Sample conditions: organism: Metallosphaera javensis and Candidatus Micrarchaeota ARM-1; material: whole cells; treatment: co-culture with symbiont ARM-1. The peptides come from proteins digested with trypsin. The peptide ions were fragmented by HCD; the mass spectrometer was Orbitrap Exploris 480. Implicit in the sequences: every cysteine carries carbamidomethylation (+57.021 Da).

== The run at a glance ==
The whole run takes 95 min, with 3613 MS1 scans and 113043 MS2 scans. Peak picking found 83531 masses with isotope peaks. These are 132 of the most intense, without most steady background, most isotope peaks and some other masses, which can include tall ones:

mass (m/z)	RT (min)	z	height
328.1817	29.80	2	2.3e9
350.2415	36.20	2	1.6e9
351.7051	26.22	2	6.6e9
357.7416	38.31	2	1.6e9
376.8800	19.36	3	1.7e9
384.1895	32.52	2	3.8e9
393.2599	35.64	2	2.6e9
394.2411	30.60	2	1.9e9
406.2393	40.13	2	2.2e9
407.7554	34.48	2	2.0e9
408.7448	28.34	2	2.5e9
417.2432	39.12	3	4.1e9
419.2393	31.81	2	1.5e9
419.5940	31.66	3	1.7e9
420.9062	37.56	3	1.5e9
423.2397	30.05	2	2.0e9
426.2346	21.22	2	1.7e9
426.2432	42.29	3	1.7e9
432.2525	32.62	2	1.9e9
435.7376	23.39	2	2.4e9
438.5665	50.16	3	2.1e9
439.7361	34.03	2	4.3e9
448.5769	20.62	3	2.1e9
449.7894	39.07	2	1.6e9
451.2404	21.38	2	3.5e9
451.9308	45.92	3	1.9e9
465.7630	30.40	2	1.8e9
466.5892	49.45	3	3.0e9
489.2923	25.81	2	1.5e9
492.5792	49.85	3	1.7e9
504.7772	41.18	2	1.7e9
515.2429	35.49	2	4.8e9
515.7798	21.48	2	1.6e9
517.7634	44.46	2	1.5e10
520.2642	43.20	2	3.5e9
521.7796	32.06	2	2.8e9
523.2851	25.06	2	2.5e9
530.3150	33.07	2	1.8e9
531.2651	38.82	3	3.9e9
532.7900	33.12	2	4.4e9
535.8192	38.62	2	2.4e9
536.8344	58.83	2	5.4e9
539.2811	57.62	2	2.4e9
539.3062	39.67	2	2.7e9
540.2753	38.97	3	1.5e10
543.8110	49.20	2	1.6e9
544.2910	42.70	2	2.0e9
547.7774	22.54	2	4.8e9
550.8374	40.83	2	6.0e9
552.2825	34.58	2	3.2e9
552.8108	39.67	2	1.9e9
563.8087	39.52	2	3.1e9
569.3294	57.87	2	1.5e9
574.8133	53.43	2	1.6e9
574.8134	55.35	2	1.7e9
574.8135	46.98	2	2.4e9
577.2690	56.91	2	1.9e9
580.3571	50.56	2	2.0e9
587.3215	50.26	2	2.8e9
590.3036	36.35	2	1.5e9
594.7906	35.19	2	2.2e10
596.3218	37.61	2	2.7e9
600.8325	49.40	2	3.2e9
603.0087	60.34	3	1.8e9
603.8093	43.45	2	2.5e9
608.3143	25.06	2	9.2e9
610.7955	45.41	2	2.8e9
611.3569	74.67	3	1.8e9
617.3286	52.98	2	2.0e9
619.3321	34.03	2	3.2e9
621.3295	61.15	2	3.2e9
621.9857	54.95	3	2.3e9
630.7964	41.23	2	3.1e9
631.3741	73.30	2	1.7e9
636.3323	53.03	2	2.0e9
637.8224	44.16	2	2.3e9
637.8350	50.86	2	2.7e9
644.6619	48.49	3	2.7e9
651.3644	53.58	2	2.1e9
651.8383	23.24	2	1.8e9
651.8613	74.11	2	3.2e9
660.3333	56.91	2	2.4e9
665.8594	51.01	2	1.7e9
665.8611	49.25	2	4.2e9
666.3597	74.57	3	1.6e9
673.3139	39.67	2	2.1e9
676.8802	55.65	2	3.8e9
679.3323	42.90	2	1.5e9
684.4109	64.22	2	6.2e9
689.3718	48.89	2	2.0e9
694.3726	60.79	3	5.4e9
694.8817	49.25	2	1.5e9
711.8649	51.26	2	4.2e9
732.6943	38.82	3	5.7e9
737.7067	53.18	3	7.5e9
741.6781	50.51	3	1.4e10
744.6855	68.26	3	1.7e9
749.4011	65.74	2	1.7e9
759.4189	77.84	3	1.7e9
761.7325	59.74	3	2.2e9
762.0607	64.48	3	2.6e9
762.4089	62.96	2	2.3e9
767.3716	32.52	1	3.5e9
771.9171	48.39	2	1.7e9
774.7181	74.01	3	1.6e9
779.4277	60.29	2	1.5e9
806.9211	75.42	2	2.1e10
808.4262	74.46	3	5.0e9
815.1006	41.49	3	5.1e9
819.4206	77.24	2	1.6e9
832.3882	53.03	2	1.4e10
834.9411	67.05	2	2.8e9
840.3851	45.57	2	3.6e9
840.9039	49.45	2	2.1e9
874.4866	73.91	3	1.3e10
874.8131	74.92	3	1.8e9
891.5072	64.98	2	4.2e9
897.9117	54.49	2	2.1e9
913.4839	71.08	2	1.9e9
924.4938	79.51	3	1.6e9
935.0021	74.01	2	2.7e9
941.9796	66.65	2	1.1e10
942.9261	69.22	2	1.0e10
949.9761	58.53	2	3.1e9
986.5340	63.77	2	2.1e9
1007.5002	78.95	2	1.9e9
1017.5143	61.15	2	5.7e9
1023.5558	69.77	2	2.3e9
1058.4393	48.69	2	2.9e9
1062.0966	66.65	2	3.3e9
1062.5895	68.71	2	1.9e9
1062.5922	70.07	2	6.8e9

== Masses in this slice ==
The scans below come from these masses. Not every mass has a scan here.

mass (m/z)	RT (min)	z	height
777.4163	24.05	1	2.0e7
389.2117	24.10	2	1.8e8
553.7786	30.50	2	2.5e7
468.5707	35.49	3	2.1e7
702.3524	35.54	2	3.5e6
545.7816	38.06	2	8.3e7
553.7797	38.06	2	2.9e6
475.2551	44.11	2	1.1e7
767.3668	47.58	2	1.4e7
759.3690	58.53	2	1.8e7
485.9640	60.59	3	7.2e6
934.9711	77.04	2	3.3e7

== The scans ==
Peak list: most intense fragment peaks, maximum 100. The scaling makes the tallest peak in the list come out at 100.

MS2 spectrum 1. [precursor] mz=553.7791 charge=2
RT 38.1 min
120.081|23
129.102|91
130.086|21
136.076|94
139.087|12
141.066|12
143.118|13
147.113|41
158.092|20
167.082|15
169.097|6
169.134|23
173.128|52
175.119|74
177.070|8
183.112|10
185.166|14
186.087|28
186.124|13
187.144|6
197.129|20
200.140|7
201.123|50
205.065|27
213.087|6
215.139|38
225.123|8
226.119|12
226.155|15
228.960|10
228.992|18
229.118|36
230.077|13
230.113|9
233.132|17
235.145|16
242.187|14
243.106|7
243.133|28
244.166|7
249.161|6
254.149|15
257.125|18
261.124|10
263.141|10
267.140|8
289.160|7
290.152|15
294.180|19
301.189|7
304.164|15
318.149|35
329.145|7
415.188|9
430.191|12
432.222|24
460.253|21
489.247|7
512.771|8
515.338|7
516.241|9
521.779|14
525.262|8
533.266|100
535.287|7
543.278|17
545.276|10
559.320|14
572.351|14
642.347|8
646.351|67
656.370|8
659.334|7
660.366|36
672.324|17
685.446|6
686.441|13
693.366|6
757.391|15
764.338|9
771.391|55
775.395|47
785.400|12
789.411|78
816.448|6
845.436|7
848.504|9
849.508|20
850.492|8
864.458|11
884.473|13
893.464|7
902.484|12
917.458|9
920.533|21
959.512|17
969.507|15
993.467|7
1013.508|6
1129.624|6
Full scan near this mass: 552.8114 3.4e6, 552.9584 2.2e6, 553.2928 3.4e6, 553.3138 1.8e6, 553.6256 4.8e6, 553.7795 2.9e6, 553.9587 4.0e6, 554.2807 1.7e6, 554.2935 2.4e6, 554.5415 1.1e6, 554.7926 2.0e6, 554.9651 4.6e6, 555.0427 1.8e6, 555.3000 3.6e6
Peak assignments: y1 at 175.119; y4 at 460.253; y5 at 559.320; y6 at 660.366; y7 at 789.411; y8 at 902.484; y9 at 959.512; b2 at 205.065; b3 at 318.149; y1-NH3 at 158.092; y7-H2O at 771.391; y8-H2O at 884.473; b2-CH4SO at 141.066; b3-CH4SO at 254.149; a2 at 177.070; a3 at 290.152; precursor-CH4SO(2+) at 521.779
Assignment: M[Oxidation]GIETVAVDR, 0.99

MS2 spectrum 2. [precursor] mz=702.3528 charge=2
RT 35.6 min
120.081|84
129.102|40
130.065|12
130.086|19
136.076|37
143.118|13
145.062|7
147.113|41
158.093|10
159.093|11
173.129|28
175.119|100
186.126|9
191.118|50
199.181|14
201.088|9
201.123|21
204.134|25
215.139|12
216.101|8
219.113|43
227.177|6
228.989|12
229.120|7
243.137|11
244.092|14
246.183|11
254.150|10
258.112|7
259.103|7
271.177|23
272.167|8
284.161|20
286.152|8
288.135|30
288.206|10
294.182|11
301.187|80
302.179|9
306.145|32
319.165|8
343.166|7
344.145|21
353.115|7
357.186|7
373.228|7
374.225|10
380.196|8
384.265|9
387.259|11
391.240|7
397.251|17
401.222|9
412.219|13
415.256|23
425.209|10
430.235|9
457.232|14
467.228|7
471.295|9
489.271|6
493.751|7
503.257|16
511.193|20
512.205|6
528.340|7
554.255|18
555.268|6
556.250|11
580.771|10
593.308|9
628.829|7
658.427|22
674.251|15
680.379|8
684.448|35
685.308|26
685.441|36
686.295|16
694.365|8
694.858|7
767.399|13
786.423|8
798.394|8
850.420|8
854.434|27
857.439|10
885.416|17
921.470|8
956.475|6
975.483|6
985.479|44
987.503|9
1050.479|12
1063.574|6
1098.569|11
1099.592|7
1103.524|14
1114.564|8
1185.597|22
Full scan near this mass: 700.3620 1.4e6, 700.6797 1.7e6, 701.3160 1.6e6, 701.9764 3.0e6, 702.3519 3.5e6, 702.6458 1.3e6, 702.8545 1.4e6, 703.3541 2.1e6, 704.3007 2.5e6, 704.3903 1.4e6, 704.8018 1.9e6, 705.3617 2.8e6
Peak assignments: y1 at 147.113; y2 at 204.134; y3 at 301.187; y8 at 854.434; y9 at 985.479; y10 at 1098.569; y11 at 1185.597; y11(2+) at 593.308; y12(2+) at 628.829; b2 at 219.113; b3 at 306.145; b10 at 1103.524; y1-H2O at 129.102; y1-NH3 at 130.086; y2-H2O at 186.126; y3-NH3 at 284.161; b3-H2O at 288.135; b4-H2O at 401.222; a2 at 191.118; imm. F at 120.081
Assignment: FASIMTSHLDPGK, 0.99

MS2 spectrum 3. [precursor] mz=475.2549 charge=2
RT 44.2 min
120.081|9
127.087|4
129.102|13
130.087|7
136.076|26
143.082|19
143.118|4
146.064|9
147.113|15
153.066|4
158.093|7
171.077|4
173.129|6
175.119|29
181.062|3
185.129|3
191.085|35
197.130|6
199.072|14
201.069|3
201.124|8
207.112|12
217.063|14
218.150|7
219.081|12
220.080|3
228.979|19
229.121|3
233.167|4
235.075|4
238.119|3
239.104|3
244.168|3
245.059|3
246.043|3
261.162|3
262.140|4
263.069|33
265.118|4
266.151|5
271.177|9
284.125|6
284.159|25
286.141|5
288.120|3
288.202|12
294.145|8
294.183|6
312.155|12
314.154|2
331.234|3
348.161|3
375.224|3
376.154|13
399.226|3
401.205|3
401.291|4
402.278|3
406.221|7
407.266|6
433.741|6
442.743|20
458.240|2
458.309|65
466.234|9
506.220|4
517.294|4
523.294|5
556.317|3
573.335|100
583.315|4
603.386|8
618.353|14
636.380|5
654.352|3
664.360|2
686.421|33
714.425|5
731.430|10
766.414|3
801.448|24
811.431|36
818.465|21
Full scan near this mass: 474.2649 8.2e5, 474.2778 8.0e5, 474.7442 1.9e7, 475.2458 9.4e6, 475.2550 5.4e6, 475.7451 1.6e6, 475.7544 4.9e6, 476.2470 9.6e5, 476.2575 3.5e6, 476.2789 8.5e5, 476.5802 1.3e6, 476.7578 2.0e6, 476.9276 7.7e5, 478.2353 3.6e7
Peak assignments: y1 at 147.113; y2 at 218.150; y3 at 331.234; y4 at 402.278; y5 at 517.294; y6 at 618.353; y7 at 731.430; y8 at 818.465; b2 at 219.081; y1-H2O at 129.102; y1-NH3 at 130.087; y2-NH3 at 201.124; y8-NH3 at 801.448; b2-H2O at 201.069; b3-H2O at 314.154; a2 at 191.085
Assignment: MSLTDALAK, 0.99

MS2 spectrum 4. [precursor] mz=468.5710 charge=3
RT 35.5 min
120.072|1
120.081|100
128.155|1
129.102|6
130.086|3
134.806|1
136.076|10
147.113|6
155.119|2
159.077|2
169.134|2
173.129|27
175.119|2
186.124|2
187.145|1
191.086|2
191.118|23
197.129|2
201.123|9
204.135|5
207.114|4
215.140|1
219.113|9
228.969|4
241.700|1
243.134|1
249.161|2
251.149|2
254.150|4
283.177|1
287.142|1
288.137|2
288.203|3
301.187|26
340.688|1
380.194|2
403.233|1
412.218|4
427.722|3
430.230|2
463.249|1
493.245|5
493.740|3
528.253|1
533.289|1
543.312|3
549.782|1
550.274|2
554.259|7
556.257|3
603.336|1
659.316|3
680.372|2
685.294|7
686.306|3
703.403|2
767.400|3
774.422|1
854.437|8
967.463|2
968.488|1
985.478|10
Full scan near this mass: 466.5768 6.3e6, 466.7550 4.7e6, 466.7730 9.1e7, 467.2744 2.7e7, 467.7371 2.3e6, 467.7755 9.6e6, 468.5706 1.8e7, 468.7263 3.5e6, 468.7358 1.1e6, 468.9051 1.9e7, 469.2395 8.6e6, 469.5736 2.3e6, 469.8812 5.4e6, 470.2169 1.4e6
Same neutral mass as scan 2, in a different charge state and at about the same time. Recurring here: that scan's b2, y1, y2, y3, y8 and y9.
Peak assignments: y1 at 147.113; y2 at 204.135; y3 at 301.187; y8 at 854.437; y8(2+) at 427.722; y9 at 985.478; y9(2+) at 493.245; y10(2+) at 549.782; b2 at 219.113; b5 at 550.274; y1-H2O at 129.102; y1-NH3 at 130.086; y2-H2O at 186.124; y3-H2O at 283.177; y9-H2O at 967.463; b3-H2O at 288.137; a2 at 191.118; internal AS at 159.077; internal SI-CO at 173.129; internal SI at 201.123; internal HL at 251.149; imm. F at 120.081
Assignment: FASIMTSHLDPGK, 0.99

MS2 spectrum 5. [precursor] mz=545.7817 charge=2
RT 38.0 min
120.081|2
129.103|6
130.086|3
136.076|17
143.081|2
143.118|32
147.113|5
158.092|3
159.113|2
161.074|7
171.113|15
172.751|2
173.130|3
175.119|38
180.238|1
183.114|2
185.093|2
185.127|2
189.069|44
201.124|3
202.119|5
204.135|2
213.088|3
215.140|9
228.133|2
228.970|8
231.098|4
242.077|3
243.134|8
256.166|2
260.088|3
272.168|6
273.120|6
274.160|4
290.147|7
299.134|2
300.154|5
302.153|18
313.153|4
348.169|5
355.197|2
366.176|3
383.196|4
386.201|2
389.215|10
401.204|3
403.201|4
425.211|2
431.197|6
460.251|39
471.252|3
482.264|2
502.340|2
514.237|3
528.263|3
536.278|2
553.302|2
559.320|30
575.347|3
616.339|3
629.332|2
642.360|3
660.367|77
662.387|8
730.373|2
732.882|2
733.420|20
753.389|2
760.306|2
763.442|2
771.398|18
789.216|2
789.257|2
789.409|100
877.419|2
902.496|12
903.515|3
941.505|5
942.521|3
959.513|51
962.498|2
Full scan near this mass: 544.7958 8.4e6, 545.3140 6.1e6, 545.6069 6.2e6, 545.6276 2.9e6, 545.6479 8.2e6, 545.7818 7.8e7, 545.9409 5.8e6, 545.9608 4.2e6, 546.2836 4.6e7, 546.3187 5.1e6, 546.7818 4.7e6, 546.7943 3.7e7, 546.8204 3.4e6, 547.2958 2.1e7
Compared with scan 1, this peptide measures about 15.99 Da lighter. Shared peaks include scan 1's y1, y4, y5, y6, y7, y8 and y9. Shifted by that mass: that scan's b2 to 189.069, b3 to 302.153.
Peak assignments: y1 at 175.119; y2 at 290.147; y3 at 389.215; y4 at 460.251; y5 at 559.320; y6 at 660.367; y7 at 789.409; y8 at 902.496; y9 at 959.513; b2 at 189.069; b3 at 302.153; b4 at 431.197; y1-NH3 at 158.092; y2-NH3 at 273.120; y6-H2O at 642.360; y7-H2O at 771.398; y7-H2O(2+) at 386.201; y9-H2O at 941.505; y9-H2O(2+) at 471.252; b5-H2O at 514.237; a2 at 161.074; a3 at 274.160; a4 at 403.201; internal GI-CO at 143.118; internal GI at 171.113; internal TV-CO at 173.130; internal TV-H2O at 183.114; internal TV at 201.124; internal ET-H2O at 213.088; internal IE-CO at 215.140; internal ET at 231.098; internal IE at 243.134; internal GIE at 300.154; internal GIET at 401.204
Assignment: MGIETVAVDR, 0.99

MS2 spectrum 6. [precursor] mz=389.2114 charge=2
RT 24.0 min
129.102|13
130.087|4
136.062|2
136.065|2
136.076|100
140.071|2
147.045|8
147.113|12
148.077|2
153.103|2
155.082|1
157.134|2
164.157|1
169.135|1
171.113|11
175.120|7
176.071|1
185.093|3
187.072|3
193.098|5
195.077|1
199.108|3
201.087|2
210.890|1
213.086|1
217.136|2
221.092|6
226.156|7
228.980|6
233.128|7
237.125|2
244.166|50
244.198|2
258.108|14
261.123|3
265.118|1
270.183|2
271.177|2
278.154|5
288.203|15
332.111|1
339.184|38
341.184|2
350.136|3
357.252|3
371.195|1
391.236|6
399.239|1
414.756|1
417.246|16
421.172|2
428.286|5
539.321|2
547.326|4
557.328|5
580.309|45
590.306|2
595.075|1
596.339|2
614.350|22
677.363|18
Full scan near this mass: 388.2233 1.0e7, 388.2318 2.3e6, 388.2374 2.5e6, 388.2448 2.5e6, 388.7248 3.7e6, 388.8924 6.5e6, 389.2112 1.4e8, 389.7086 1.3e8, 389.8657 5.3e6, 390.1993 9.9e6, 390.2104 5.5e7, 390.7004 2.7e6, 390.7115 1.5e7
Peak assignments: y1 at 147.113; y2 at 244.166; y3 at 357.252; y4 at 428.286; y5 at 557.328; y6 at 614.350; b2 at 221.092; b3 at 350.136; b4 at 421.172; y1-H2O at 129.102; y1-NH3 at 130.087; y2-H2O at 226.156; y5-H2O at 539.321; y6-H2O at 596.339; a2 at 193.098; internal GE at 187.072; internal EA at 201.087; internal GEA at 258.108; internal GEAL at 371.195; imm. Y at 136.076
Assignment: YGEALPK, 0.99

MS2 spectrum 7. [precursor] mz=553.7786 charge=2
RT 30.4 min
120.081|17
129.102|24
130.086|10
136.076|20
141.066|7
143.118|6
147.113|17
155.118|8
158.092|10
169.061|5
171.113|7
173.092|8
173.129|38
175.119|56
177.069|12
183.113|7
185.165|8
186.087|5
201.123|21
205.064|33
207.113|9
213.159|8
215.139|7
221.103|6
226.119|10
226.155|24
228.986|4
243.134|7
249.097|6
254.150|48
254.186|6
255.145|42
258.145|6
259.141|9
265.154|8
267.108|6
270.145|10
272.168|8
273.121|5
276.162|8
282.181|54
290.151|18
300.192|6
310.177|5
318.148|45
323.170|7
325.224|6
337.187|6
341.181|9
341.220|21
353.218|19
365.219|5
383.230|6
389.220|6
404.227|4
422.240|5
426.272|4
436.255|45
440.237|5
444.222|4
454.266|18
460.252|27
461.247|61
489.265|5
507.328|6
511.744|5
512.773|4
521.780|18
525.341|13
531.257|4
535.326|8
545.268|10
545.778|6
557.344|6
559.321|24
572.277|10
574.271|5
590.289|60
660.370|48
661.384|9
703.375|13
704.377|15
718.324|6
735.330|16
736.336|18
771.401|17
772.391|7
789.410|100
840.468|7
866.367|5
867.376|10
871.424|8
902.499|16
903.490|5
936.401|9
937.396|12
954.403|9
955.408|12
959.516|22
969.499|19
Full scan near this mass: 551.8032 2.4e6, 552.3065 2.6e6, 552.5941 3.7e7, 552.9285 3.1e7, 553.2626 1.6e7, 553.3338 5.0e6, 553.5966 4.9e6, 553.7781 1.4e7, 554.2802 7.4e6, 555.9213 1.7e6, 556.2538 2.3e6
The same precursor as scan 1, but 8 min earlier. Recurring here: that scan's b3, y1, y4, y5, y6, y7, y8 and y9.
Peak assignments: y1 at 175.119; y4 at 460.252; y5 at 559.321; y6 at 660.370; y7 at 789.410; y8 at 902.499; y9 at 959.516; b2 at 205.064; b3 at 318.148; y1-NH3 at 158.092; y2-NH3 at 273.121; y7-H2O at 771.401; y7-NH3 at 772.391; b2-CH4SO at 141.066; b3-CH4SO at 254.150; a2 at 177.069; precursor-CH4SO(2+) at 521.780; precursor-NH3(2+) at 545.268
Assignment: M[Oxidation]GIETVAVDR, 0.99
Probable second peptide in the scan: KGEFESGMSLEGQTR, charge 3, m/z 552.59; its peaks: y3 at 404.227; y4 at 461.247; y5 at 590.289; y6 at 703.375; b7 at 735.330; b8 at 866.367

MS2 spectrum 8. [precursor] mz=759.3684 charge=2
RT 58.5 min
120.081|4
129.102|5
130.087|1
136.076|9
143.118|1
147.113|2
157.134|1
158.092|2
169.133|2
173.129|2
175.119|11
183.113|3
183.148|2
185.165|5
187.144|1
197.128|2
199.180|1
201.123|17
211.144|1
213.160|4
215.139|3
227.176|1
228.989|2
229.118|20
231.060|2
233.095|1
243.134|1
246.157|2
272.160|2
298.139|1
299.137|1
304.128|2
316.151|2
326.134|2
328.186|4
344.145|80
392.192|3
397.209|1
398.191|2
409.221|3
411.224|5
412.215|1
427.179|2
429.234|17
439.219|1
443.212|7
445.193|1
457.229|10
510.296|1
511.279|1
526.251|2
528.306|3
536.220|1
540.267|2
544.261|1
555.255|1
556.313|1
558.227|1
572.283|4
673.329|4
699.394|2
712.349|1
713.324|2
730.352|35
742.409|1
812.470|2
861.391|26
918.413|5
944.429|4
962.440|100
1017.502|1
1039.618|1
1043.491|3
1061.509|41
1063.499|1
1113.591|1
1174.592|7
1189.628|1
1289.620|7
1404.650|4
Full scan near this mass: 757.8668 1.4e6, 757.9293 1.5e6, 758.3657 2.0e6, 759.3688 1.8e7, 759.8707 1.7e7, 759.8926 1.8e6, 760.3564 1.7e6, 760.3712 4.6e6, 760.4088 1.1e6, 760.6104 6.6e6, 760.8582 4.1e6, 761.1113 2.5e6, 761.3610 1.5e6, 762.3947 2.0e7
Peak assignments: y1 at 175.119; y2 at 246.157; y3 at 409.221; y4 at 572.283; y5 at 673.329; y6 at 730.352; y7 at 861.391; y8 at 962.440; y9 at 1061.509; y10 at 1174.592; y11 at 1289.620; y12 at 1404.650; b2 at 229.118; b3 at 344.145; b4 at 457.229; y1-NH3 at 158.092; y3-NH3 at 392.192; y4-NH3 at 555.255; y6-NH3 at 713.324; y8-H2O at 944.429; y9-H2O at 1043.491; b3-H2O at 326.134; b4-H2O at 439.219; a2 at 201.123; a3 at 316.151; a4 at 429.234; internal LV-CO at 185.165; internal LV at 213.160; internal DD at 231.060; internal TM at 233.095; internal DLV at 328.186; internal DDLV at 443.212; imm. Y at 136.076
Assignment: LDDLVTMGTYYAR, 0.99

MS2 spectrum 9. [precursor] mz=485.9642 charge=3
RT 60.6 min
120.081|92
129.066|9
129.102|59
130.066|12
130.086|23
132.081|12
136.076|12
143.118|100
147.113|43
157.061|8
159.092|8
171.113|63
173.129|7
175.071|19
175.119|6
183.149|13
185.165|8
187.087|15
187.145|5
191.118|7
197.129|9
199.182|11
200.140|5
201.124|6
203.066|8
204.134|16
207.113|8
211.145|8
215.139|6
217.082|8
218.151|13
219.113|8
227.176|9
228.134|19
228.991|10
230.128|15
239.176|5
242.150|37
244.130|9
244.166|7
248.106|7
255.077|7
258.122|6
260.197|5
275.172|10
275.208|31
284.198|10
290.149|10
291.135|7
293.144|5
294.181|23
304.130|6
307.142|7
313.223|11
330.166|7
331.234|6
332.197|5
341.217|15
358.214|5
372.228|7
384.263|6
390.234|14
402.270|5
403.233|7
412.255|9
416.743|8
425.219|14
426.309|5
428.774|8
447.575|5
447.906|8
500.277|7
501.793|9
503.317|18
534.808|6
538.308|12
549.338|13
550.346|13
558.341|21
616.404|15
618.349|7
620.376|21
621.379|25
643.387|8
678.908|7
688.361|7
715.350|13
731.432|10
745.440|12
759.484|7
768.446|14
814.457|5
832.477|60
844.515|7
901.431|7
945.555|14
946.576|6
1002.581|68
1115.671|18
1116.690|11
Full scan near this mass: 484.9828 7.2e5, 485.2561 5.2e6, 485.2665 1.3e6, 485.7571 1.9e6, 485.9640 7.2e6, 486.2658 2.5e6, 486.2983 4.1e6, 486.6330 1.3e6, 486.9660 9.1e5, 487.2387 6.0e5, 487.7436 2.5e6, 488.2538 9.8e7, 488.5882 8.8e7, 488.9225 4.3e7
Peak assignments: y1 at 147.113; y2 at 275.208; y3 at 390.234; y4 at 503.317; y5 at 616.404; y6 at 745.440; y7 at 832.477; y7(2+) at 416.743; y8 at 945.555; y9 at 1002.581; y9(2+) at 501.793; y10 at 1115.671; y10(2+) at 558.341; y12(2+) at 643.387; y13(2+) at 678.908; b2 at 171.113; b3 at 228.134; b4 at 341.217; y1-H2O at 129.102; y1-NH3 at 130.086; y3-H2O at 372.228; y7-H2O at 814.457; y10-H2O(2+) at 549.338; a2 at 143.118; a3 at 200.140; a4 at 313.223; internal AG at 129.066; internal IS-CO at 173.129; internal LL-CO at 199.182; internal IS at 201.124; internal SE at 217.082; internal LL at 227.176; internal AGL at 242.150; internal DK at 244.130; internal GLL at 284.198; internal ISE at 330.166
Assignment: VAGLLGISEILDKK, 0.99

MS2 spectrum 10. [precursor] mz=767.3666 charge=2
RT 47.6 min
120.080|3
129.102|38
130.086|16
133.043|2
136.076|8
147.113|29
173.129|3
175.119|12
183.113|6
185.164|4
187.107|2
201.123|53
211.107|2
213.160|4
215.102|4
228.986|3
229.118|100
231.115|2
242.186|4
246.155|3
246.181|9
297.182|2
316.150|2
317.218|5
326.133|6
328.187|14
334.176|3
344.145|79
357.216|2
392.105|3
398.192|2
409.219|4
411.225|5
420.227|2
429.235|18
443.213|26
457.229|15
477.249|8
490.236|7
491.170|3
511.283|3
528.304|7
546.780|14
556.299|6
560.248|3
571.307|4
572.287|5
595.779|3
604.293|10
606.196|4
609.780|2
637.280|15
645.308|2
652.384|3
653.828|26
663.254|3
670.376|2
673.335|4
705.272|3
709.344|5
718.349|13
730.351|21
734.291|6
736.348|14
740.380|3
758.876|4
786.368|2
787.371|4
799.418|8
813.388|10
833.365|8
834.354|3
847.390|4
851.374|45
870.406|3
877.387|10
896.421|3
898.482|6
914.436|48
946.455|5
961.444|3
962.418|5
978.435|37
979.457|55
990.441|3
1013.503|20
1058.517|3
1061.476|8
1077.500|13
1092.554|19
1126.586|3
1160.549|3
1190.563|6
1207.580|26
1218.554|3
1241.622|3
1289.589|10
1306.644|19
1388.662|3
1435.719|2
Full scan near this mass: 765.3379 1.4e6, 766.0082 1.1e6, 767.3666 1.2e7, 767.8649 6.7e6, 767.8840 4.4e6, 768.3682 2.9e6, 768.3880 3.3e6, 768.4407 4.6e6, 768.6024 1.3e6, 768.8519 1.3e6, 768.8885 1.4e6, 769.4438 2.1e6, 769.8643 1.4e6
Relative to scan 8, the neutral mass is about 16.00 Da heavier. The peaks in common include scan 8's b3, b4, y1, y2, y3, y4, y5 and y6. Shifted by that mass: that scan's y7 to 877.387, y8 to 978.435, y9 to 1077.500.
Peak assignments: y1 at 175.119; y2 at 246.155; y3 at 409.219; y4 at 572.287; y5 at 673.335; y6 at 730.351; y7 at 877.387; y8 at 978.435; y9 at 1077.500; b2 at 229.118; b3 at 344.145; b4 at 457.229; b5 at 556.299; y7-CH4SO at 813.388; y8-CH4SO at 914.436; y9-CH4SO at 1013.503; y10-CH4SO at 1126.586; y11-CH4SO at 1241.622; b2-H2O at 211.107; b3-H2O at 326.133; b7-CH4SO at 740.380; b7-H2O at 786.368; a2 at 201.123; a3 at 316.150; a4 at 429.235; a5 at 528.304; internal DLV at 328.187; internal DDLV at 443.213; imm. Y at 136.076
Assignment: LDDLVTM[Oxidation]GTYYAR, 0.99

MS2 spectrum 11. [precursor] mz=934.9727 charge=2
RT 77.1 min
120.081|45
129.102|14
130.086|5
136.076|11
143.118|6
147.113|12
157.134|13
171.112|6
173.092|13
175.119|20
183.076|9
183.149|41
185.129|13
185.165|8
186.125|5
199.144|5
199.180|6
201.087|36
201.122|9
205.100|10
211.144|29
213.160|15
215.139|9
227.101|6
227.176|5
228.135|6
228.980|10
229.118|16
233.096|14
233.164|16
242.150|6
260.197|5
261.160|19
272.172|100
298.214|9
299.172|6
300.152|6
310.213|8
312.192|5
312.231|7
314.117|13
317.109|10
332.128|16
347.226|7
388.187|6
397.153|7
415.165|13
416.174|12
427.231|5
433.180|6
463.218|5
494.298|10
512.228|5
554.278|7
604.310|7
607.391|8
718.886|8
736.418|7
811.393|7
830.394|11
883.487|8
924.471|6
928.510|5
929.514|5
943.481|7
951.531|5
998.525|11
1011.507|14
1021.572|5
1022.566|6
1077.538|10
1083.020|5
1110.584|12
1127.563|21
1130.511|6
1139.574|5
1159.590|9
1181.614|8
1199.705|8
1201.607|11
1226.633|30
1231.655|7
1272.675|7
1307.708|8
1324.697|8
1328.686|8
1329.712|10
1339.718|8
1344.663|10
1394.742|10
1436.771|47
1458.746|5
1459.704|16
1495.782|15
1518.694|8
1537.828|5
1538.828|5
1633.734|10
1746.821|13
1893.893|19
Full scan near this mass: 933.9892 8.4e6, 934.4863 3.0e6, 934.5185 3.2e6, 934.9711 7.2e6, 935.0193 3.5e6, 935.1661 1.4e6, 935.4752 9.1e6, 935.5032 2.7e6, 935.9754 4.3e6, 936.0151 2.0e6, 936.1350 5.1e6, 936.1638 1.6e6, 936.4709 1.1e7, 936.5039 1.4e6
Peak assignments: y1 at 147.113; y2 at 260.197; y3 at 347.226; y4 at 494.298; y6 at 736.418; y7 at 883.487; y8 at 998.525; y9 at 1127.563; y10 at 1226.633; y11 at 1339.718; y12 at 1436.771; y12(2+) at 718.886; y13 at 1537.828; b2 at 201.087; b3 at 332.128; b4 at 433.180; y1-H2O at 129.102; y1-NH3 at 130.086; b2-H2O at 183.076; b3-H2O at 314.117; b4-H2O at 415.165; a2 at 173.092; internal PIV at 310.213; internal TPI at 312.192; imm. F at 120.081; y13 iso1 at 1538.828
Assignment: EAMTPIVEDFELFSLK, 0.99

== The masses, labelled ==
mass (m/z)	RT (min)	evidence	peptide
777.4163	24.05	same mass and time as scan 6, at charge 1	YGEALPK
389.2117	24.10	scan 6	YGEALPK
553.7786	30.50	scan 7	M[Oxidation]GIETVAVDR
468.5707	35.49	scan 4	FASIMTSHLDPGK
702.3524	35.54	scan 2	FASIMTSHLDPGK
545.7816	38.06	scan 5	MGIETVAVDR
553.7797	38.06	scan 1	M[Oxidation]GIETVAVDR
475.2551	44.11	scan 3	MSLTDALAK
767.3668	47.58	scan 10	LDDLVTM[Oxidation]GTYYAR
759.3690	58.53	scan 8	LDDLVTMGTYYAR
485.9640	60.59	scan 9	VAGLLGISEILDKK
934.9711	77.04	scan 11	EAMTPIVEDFELFSLK